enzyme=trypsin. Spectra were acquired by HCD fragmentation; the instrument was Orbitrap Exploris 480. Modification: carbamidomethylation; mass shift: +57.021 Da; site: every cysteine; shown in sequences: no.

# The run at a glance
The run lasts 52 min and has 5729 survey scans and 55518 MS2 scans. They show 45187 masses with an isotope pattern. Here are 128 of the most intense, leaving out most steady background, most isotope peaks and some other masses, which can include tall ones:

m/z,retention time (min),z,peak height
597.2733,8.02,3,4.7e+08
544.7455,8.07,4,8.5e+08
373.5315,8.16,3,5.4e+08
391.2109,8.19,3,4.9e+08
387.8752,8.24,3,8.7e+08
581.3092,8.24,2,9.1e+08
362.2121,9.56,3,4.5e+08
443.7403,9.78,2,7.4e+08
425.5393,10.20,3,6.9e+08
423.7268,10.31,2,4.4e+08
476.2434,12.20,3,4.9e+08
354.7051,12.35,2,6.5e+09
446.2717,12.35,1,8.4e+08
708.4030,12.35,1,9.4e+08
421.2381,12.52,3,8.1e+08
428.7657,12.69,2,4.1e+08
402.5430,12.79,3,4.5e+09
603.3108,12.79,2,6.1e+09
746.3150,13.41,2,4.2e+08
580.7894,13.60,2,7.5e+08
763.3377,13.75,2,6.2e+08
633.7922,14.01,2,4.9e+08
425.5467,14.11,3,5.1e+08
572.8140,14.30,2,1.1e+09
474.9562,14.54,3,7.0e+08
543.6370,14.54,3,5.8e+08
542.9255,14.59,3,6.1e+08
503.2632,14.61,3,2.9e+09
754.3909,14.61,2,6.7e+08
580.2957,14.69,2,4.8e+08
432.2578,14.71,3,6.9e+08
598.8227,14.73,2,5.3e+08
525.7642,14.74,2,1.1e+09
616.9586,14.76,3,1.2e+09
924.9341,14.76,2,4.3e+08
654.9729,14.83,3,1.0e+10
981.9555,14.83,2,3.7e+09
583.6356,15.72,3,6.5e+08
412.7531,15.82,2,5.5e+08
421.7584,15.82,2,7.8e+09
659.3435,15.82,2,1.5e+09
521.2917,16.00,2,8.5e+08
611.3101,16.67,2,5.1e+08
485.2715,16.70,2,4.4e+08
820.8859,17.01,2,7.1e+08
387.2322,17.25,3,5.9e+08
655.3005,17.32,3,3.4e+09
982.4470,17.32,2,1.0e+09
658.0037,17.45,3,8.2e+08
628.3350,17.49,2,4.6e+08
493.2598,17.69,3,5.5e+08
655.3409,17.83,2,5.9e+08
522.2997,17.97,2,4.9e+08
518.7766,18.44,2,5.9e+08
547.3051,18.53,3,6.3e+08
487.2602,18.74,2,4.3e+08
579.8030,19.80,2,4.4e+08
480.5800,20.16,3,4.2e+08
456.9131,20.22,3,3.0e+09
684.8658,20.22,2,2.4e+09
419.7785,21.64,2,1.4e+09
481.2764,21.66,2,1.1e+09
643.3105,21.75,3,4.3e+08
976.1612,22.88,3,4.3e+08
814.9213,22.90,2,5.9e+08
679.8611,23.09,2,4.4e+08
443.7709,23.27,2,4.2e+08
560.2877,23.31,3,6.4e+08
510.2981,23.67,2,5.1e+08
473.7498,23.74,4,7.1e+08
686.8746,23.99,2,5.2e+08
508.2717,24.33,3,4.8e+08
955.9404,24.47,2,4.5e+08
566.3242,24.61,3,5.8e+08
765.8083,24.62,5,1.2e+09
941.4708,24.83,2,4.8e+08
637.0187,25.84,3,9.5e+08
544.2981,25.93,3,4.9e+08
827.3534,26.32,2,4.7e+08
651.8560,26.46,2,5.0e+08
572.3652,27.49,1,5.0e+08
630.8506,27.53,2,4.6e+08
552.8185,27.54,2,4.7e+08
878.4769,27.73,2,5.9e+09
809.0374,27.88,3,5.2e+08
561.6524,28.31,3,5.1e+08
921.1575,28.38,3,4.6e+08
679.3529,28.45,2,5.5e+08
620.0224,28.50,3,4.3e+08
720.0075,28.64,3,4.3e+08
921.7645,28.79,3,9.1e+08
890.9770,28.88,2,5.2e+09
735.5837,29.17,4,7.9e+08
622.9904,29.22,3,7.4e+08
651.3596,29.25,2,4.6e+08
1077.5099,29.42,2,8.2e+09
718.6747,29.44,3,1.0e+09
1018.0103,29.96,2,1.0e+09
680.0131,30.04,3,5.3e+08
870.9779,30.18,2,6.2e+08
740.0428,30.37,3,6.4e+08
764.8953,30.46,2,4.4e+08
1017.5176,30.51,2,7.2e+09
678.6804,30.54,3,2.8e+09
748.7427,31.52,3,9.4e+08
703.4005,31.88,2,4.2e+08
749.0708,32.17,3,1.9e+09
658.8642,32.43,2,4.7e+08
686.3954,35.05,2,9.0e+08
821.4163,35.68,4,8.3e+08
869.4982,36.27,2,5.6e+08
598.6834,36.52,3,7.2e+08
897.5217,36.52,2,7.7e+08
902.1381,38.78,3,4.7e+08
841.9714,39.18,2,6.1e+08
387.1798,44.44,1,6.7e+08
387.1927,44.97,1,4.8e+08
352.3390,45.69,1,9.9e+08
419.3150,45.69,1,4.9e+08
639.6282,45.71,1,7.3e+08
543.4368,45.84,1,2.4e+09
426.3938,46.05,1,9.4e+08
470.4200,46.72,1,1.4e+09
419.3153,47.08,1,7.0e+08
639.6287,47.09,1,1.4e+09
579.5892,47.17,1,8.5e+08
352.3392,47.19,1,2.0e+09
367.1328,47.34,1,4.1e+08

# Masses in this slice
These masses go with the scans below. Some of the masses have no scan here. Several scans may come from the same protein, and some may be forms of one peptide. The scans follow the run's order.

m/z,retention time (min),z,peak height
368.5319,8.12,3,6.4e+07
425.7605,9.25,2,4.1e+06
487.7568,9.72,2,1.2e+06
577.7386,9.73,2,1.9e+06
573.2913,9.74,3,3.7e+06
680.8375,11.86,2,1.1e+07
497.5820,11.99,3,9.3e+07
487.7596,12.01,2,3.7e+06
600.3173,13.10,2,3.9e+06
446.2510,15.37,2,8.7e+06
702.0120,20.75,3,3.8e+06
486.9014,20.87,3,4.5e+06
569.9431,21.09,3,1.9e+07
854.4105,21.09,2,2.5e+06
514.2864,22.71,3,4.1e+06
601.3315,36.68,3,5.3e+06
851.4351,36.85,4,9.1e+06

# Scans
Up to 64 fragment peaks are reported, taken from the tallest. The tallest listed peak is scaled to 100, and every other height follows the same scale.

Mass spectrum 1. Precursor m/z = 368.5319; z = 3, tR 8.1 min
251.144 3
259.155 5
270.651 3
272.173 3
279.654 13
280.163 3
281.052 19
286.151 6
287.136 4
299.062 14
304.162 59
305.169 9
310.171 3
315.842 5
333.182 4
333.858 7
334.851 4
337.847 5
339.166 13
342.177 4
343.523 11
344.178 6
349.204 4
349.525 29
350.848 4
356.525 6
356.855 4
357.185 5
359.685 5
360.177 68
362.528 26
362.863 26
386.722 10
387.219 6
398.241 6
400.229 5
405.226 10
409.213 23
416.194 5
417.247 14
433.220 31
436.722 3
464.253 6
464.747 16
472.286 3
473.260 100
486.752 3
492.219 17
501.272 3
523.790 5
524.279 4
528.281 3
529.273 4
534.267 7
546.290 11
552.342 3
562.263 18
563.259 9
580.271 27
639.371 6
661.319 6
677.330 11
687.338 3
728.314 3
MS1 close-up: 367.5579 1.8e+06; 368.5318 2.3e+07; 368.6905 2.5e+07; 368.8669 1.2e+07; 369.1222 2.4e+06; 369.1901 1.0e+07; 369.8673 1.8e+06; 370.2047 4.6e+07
Fragment assignments:
mz,ion
304.16,y2 +ER
417.25,y3 +I
546.29,y4 +E
661.32,y5 +D
409.21,y6^2+ +R
473.26,y7^2+ +K
315.84,y7^3+
349.53,y8^3+ +T
279.65,b5^2+
687.34,b6 +E
344.18,b6^2+
286.15,y2-H2O
287.14,y2-NH3
528.28,y4-H2O
464.25,y7-H2O^2+
464.75,y7-NH3^2+
270.65,b5-H2O^2+
362.53,precursor-H2O^3+
400.23,int. KRD
529.27,int. KRDE
362.86,precursor-H2O^3+ M+1
Interpretation: GTKRDEIER
Conf.: very strong
Lower-ranked matches: none close

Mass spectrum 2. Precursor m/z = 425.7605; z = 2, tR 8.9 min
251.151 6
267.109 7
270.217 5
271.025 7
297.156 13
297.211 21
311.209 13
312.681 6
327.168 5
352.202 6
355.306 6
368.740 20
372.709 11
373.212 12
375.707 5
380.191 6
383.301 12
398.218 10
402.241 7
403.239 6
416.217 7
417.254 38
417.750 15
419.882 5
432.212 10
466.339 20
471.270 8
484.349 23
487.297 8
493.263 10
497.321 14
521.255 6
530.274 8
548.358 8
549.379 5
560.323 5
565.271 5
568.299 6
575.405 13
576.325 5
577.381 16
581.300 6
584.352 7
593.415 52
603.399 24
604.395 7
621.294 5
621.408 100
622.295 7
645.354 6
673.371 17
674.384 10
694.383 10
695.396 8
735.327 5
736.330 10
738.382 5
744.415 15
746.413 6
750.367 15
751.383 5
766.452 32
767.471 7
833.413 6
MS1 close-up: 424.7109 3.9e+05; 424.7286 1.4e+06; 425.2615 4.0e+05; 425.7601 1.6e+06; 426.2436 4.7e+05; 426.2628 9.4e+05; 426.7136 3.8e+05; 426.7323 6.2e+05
Fragment assignments: nothing assigned
Interpretation: none found

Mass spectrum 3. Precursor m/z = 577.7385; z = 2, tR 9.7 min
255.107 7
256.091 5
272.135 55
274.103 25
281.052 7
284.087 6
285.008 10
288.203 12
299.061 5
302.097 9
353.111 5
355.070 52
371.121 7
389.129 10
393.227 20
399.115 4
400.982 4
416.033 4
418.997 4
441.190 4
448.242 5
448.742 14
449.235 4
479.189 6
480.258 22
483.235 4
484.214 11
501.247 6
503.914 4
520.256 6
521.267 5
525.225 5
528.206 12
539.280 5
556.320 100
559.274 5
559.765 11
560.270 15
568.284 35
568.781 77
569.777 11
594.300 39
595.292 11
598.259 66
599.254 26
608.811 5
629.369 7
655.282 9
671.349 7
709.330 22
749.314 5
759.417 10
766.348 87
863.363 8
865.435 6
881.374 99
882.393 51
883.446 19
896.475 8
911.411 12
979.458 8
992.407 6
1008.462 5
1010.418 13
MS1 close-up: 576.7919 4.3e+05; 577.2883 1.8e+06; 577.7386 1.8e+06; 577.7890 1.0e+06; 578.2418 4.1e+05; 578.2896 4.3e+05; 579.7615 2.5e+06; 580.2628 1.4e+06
Fragment assignments:
mz,ion
393.23,y3 +FAR
480.26,y4 +S
594.30,y5 +N
709.33,y6 +D
766.35,y7 +G
881.37,y8 +D
441.19,y8^2+
1010.42,y9 +E
274.10,b3 +SGE
389.13,b4 +D
749.31,y7-NH3
863.36,y8-H2O
992.41,y9-H2O
256.09,b3-H2O
371.12,b4-H2O
284.09,int. GED-H2O
302.10,int. GED
Interpretation: SGEDGDNSFAR
Conf.: very strong
Lower-ranked matches: none close

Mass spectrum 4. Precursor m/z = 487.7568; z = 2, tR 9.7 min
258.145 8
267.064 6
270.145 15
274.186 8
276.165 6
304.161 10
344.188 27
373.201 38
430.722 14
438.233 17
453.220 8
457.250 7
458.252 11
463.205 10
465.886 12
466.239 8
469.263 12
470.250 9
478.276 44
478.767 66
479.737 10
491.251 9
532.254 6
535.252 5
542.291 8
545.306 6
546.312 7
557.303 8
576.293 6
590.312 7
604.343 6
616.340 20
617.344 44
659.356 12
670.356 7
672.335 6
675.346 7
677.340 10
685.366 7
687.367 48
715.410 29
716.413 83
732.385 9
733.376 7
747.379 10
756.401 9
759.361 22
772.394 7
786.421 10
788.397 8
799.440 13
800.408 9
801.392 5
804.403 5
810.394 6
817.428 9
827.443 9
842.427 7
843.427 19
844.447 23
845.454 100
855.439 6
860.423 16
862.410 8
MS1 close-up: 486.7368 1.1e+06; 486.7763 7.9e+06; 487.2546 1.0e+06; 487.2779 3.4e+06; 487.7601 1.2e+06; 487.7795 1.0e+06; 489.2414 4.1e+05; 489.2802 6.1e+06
Fragment assignments:
mz,ion
491.25,y5
590.31,y6 +V
687.37,y7 +P
344.19,y7^2+
786.42,y8 +V
270.15,b3-H2O
810.39,b9-H2O
Interpretation: STVPVGTADK
Conf.: very weak
Lower-ranked matches: EKWNLER (very weak)
More than one peptide fits the precursor and some of the fragments.
Another precursor seems to contribute: KEVAQLER (2+, m/z 486.78): b2 258.15, y2 304.16, y4 545.31, y5 616.34, y6 715.41, y7 844.45

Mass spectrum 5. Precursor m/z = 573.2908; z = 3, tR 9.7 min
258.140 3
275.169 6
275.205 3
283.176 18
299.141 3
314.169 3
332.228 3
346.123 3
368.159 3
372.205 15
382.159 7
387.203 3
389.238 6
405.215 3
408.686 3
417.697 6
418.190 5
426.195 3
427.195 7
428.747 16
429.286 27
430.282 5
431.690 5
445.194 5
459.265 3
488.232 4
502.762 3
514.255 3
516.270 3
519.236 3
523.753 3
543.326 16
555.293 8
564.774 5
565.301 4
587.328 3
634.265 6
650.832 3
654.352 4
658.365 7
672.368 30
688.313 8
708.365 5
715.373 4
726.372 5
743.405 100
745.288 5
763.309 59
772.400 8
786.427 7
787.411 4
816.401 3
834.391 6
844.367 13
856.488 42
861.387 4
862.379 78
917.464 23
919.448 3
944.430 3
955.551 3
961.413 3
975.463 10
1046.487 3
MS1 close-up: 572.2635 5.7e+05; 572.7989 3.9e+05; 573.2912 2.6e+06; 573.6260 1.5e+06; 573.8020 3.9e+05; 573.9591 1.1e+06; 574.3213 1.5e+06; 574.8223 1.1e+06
Fragment assignments:
mz,ion
275.21,y2 +KK
332.23,y3 +G
429.29,y4 +P
543.33,y5 +N
672.37,y6 +E
743.41,y7 +A
372.21,y7^2+
856.49,y8 +I
428.75,y8^2+
955.55,y9 +V
650.83,y12^2+ +TDE
772.40,y14^2+ +DK
418.19,b4
519.24,b5 +T
634.27,b6 +D
763.31,b7 +E
382.16,b7^2+
862.38,b8 +V
431.69,b8^2+
975.46,b9 +I
488.23,b9^2+
1046.49,b10 +A
523.75,b10^2+
654.35,y6-H2O
726.37,y7-NH3
745.29,b7-H2O
844.37,b8-H2O
283.18,int. PGK
314.17,int. IAE
346.12,int. TDE
445.19,int. TDEV
Interpretation: SSDKTDEVIAENPGKK
Conf.: very strong
Lower-ranked matches: none close
Another precursor seems to contribute: VQMQAQGQVR (2+, m/z 572.80): y4 459.27, y5 587.33, y6 658.37, y8 917.46

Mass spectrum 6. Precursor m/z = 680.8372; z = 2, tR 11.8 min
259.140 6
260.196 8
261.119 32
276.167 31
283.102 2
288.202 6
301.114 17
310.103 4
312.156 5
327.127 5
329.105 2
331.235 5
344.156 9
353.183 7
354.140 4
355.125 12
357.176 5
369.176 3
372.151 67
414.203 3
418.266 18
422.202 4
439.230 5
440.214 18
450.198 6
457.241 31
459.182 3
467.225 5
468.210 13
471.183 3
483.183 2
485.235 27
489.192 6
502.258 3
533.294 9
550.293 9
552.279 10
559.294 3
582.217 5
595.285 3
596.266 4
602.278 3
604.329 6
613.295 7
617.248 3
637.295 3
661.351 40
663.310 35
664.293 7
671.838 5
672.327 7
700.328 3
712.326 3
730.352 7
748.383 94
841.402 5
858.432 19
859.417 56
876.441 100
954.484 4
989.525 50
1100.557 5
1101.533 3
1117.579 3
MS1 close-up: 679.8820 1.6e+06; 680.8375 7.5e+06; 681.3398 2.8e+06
Fragment assignments:
mz,ion
260.20,y2 +IK
418.27,y4 +AS
533.29,y5 +D
604.33,y6 +A
661.35,y7 +G
748.38,y8 +S
876.44,y9 +Q
989.53,y10 +I
1117.58,y11 +Q
559.29,y11^2+
372.15,b4
485.24,b5 +I
613.30,b6 +Q
700.33,b7 +S
858.43,y9-H2O
859.42,y9-NH3
1100.56,y11-NH3
550.29,y11-H2O^2+
354.14,b4-H2O
355.13,b4-NH3
467.23,b5-H2O
468.21,b5-NH3
595.29,b6-H2O
596.27,b6-NH3
344.16,a4
457.24,a5
671.84,precursor-H2O^2+
672.33,precursor-NH3^2+
301.11,int. GDQ
357.18,int. DQI
Interpretation: AGDQIQSGADASIK
Conf.: moderate
Lower-ranked matches: none close

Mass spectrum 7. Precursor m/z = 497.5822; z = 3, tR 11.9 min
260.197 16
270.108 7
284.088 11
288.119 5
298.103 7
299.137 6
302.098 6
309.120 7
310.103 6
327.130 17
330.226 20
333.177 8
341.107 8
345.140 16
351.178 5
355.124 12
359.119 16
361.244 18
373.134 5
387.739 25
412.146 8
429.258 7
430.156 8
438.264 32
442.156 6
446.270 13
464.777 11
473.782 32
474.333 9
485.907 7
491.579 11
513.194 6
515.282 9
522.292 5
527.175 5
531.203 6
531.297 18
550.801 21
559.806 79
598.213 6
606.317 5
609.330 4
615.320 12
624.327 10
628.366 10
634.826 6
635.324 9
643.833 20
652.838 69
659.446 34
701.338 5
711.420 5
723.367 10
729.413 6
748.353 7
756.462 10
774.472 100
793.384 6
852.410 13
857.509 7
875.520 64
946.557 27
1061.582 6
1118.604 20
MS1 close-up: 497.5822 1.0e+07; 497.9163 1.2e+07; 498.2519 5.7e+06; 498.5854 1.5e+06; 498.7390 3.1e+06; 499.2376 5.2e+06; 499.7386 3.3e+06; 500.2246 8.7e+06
Fragment assignments:
mz,ion
1118.60,y9
559.81,y9^2+
652.84,y11^2+ +DA
302.10,b3 +EGD
373.13,b4 +A
550.80,y9-H2O^2+
643.83,y11-H2O^2+
284.09,b3-H2O
355.12,b4-H2O
345.14,a4
491.58,precursor-H2O^3+
Interpretation: EGDAPQQFSRLSR
Conf.: weak
Lower-ranked matches: none close

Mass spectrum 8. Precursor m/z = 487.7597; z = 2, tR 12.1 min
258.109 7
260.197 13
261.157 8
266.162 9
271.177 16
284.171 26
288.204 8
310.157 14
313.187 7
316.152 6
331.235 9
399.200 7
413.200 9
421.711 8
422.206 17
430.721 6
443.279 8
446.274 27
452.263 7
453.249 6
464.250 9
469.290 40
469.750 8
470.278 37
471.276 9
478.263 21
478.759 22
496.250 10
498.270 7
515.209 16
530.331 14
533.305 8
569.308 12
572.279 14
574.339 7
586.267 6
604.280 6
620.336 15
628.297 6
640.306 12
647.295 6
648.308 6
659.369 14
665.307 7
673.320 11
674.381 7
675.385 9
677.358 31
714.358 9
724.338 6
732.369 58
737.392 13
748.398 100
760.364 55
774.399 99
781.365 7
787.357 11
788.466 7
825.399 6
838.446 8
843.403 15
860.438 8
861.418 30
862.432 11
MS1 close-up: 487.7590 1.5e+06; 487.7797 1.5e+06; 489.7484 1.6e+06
Fragment assignments:
mz,ion
260.20,y2 +IK
331.24,y3 +A
530.33,y5 +AQ
659.37,y6 +E
774.40,y7 +D
316.15,b3 +SLD
478.76,precursor-H2O^2+
Interpretation: SLDEAQAIK
Conf.: very strong
Lower-ranked matches: none close

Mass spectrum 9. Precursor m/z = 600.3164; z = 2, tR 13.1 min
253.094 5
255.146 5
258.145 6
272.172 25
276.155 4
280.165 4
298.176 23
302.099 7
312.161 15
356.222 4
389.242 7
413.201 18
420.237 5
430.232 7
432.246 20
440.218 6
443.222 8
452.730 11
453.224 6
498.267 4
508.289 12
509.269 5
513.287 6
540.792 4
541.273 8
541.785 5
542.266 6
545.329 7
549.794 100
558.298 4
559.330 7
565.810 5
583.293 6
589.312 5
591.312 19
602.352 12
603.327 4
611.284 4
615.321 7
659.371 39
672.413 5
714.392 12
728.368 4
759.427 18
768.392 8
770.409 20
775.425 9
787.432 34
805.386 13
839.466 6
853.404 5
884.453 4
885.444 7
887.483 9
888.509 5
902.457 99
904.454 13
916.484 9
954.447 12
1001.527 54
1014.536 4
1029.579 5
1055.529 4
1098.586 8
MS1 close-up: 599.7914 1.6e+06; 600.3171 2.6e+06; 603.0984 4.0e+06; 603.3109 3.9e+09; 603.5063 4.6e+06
Fragment assignments:
mz,ion
432.25,y4
545.33,y5 +I
602.35,y6 +G
659.37,y7 +G
787.43,y8 +Q
902.46,y9 +D
1001.53,y10 +V
1098.59,y11 +P
549.79,y11^2+
298.18,b3 +TPV
413.20,b4 +D
768.39,b8
954.45,b10 +GE
770.41,y8-NH3
884.45,y9-H2O
443.22,y9-NH3^2+
540.79,y11-H2O^2+
280.17,b3-H2O
591.31,precursor-H2O^2+
Interpretation: TPVDQGGIGEVK
Conf.: very strong
Lower-ranked matches: none close

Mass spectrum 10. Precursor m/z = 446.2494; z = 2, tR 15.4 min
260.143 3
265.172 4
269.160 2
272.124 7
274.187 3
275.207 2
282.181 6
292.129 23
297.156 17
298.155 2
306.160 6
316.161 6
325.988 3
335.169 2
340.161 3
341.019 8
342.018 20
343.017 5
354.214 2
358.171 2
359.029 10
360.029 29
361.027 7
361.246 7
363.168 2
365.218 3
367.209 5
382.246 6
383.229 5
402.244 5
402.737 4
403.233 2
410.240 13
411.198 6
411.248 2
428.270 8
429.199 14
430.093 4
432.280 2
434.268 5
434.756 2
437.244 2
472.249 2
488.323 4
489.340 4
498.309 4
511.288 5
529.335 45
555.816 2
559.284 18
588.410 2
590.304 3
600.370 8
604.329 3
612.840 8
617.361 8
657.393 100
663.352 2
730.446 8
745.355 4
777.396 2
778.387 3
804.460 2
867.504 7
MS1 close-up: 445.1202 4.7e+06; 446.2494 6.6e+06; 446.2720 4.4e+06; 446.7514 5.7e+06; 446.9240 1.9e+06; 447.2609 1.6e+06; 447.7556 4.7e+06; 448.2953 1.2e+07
Fragment assignments:
mz,ion
361.25,y3 +ITK
432.28,y4 +A
529.34,y5 +P
265.17,y5^2+
600.37,y6 +A
657.39,y7 +G
804.46,y8 +F
402.74,y8^2+
292.13,b3 +SFG
363.17,b4 +A
335.17,a4
437.24,precursor-H2O^2+
282.18,int. PAI
297.16,int. GAPA
383.23,int. PAIT
Interpretation: SFGAPAITK
Conf.: very strong
Lower-ranked matches: none close
Another precursor seems to contribute: INDKHIETIVR (3+, m/z 446.59): y2 274.19, y4 488.32, y5 617.36, y6 730.45, y7 867.50

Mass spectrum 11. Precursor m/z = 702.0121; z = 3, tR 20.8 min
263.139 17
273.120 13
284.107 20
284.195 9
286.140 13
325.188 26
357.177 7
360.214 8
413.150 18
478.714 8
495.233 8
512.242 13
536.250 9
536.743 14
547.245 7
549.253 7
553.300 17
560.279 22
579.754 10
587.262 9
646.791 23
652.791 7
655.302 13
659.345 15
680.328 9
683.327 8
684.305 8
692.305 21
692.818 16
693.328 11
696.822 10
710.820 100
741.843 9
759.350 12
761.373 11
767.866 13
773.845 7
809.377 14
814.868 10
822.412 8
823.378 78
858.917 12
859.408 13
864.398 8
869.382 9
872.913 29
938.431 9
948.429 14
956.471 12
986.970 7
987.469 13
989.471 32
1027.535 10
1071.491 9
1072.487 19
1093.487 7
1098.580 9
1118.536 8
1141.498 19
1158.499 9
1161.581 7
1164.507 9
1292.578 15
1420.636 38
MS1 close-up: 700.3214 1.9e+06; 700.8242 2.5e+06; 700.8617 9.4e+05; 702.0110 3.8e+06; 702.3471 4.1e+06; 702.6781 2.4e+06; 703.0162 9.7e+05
Fragment assignments:
mz,ion
360.21,y3 +LDI
263.14,b2 +VY
1093.49,b10
547.25,b10^2+
1292.58,b12 +AQ
646.79,b12^2+
1420.64,b13 +Q
710.82,b13^2+
759.35,b14^2+ +P
823.38,b15^2+ +Q
872.91,b16^2+ +V
986.97,b18^2+ +LD
814.87,b15-NH3^2+
864.40,b16-NH3^2+
325.19,int. PQV
553.30,int. PQVLD
987.47,b18^2+ M+1
Interpretation: VYAGNEHNHAAQQPQVLDI
Conf.: very strong
Lower-ranked matches: none close

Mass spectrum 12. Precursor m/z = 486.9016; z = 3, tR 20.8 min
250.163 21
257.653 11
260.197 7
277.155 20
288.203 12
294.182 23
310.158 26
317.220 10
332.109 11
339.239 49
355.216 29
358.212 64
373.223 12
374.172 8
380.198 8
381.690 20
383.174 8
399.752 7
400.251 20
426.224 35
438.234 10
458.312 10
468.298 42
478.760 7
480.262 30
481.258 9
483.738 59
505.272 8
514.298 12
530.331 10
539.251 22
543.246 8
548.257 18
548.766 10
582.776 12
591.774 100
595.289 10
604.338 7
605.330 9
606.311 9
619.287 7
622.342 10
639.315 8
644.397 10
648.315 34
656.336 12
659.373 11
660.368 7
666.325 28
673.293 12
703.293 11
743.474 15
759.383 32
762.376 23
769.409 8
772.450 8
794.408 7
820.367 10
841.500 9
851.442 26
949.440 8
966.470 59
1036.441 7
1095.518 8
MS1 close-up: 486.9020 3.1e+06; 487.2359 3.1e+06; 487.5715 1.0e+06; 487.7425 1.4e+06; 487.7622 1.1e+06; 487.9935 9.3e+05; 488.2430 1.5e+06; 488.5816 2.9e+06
Fragment assignments:
mz,ion
1095.52,y10
277.16,b2 +YL
332.11,y3-H2O
Interpretation: YLSSVLFADLSDE
Conf.: weak
Lower-ranked matches: none close

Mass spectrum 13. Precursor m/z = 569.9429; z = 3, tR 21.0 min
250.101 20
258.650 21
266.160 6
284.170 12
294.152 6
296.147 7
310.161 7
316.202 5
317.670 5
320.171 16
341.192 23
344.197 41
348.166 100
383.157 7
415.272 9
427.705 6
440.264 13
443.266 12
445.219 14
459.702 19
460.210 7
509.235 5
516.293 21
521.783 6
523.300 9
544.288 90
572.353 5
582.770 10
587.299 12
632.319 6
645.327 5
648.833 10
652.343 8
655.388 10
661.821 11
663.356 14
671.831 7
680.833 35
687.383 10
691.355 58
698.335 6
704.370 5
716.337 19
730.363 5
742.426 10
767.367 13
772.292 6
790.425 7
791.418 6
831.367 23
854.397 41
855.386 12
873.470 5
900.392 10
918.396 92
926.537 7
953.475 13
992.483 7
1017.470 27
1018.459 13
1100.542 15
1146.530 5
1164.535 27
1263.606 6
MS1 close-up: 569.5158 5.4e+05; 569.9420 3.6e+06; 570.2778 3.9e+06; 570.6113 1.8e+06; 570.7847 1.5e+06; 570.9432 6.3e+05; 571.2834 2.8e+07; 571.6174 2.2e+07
Fragment assignments:
mz,ion
284.17,y2 +HK
341.19,y3 +G
440.26,y4 +V
587.30,y5 +M(+15.99)
294.15,y5^2+
716.34,y6 +E
831.37,y7 +D
918.40,y8 +S
459.70,y8^2+
1017.47,y9 +V
509.24,y9^2+
1164.54,y10 +F
582.77,y10^2+
1263.61,y11 +V
680.83,y12^2+ +P
730.36,y13^2+ +V
348.17,b3 +(-17.03)-QHV
445.22,b4 +P
544.29,b5 +V
691.36,b6 +F
790.43,b7 +V
992.48,b9 +SD
266.16,y2-H2O
523.30,y5-CH4SO
652.34,y6-CH4SO
698.34,y6-H2O
767.37,y7-CH4SO
854.40,y8-CH4SO
900.39,y8-H2O
427.71,y8-CH4SO^2+
1100.54,y10-CH4SO
1146.53,y10-H2O
648.83,y12-CH4SO^2+
671.83,y12-H2O^2+
320.17,a3
516.29,a5
344.20,int. PVF
443.27,int. VPVF
645.33,int. PVFVSD
Interpretation: (-17.03)-QHVPVFVSDEM(+15.99)VGHK
Conf.: very strong
Lower-ranked matches: none close

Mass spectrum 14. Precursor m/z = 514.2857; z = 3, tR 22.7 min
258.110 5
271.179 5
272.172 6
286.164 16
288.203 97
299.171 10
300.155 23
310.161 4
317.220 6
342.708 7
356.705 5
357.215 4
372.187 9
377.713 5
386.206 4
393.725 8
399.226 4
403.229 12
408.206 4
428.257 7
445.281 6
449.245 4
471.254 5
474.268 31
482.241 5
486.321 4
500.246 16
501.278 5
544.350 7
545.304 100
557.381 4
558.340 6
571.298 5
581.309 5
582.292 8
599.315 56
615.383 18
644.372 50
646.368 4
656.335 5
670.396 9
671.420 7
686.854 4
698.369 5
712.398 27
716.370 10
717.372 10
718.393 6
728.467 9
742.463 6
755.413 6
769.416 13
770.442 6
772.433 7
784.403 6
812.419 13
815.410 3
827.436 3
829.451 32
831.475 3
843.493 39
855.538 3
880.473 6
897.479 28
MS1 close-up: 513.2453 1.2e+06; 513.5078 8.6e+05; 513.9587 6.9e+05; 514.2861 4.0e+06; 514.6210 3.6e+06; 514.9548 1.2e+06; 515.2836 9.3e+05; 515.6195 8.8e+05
Fragment assignments: nothing assigned
Interpretation: unassigned

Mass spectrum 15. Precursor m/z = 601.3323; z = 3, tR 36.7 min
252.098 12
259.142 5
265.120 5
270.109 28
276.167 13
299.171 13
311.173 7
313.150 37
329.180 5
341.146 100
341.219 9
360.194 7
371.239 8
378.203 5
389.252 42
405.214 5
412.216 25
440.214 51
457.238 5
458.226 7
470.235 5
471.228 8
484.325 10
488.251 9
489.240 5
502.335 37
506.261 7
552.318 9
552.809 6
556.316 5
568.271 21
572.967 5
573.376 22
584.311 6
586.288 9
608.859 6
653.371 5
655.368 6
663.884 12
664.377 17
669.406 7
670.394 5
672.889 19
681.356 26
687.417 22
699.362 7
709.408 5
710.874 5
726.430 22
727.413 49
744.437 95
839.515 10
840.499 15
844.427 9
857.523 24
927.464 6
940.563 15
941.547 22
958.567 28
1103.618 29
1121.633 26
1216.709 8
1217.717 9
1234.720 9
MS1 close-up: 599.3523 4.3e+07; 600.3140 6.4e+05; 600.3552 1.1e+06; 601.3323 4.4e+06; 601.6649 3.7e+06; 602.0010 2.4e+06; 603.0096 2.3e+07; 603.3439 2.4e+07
Fragment assignments:
mz,ion
341.22,y7^2+
1103.62,y10 +FKM(+15.99)
552.32,y10^2+
1216.71,y11 +I
608.86,y11^2+
672.89,y12^2+ +Q
329.18,b3 +NTL
458.23,b4 +E
586.29,b5 +Q
699.36,b6 +I
664.38,y12-NH3^2+
311.17,b3-H2O
440.21,b4-H2O
568.27,b5-H2O
681.36,b6-H2O
389.25,int. IFK
1217.72,y11 M+1
Interpretation: NTLEQIFKM(+15.99)PVPAGIK
Conf.: strong
Lower-ranked matches: none close

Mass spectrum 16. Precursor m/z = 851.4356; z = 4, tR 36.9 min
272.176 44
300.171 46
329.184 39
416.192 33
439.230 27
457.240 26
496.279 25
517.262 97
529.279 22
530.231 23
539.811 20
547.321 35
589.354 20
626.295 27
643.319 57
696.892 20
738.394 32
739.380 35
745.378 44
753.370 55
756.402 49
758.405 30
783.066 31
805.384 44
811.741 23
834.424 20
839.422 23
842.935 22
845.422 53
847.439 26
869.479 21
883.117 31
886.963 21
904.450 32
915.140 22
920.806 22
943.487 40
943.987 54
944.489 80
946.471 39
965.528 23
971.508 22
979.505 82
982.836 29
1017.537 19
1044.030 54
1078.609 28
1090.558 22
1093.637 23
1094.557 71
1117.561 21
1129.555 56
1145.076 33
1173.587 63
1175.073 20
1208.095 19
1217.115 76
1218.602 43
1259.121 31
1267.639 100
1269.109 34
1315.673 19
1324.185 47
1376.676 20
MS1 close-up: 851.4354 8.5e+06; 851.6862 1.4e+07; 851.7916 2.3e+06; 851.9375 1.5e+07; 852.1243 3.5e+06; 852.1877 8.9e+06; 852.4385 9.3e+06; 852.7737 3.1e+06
Fragment assignments:
mz,ion
805.38,y7
1117.56,y10 +LAQ
758.41,y14^2+
886.96,y17^2+ +AVS
944.49,b17^2+
529.28,y4-NH3
842.94,b15-NH3^2+
Interpretation: IEPGEIEVRLMEHPAVSEAVVLAQGDSQDKR
Conf.: weak
Lower-ranked matches: none close

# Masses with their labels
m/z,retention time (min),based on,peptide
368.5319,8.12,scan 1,GTKRDEIER
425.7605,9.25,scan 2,no label
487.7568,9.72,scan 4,STVPVGTADK (only a guess)
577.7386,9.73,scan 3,SGEDGDNSFAR
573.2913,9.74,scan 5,SSDKTDEVIAENPGKK
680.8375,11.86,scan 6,AGDQIQSGADASIK (uncertain)
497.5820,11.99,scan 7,EGDAPQQFSRLSR (uncertain)
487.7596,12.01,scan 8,SLDEAQAIK
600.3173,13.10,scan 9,TPVDQGGIGEVK
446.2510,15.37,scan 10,SFGAPAITK
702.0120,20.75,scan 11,VYAGNEHNHAAQQPQVLDI
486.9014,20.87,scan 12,YLSSVLFADLSDE (uncertain)
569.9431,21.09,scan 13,(-17.03)-QHVPVFVSDEM(+15.99)VGHK
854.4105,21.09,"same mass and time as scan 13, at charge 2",(-17.03)-QHVPVFVSDEM(+15.99)VGHK
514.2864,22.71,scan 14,no label
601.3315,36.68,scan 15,NTLEQIFKM(+15.99)PVPAGIK
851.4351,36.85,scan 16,IEPGEIEVRLMEHPAVSEAVVLAQGDSQDKR (only a guess)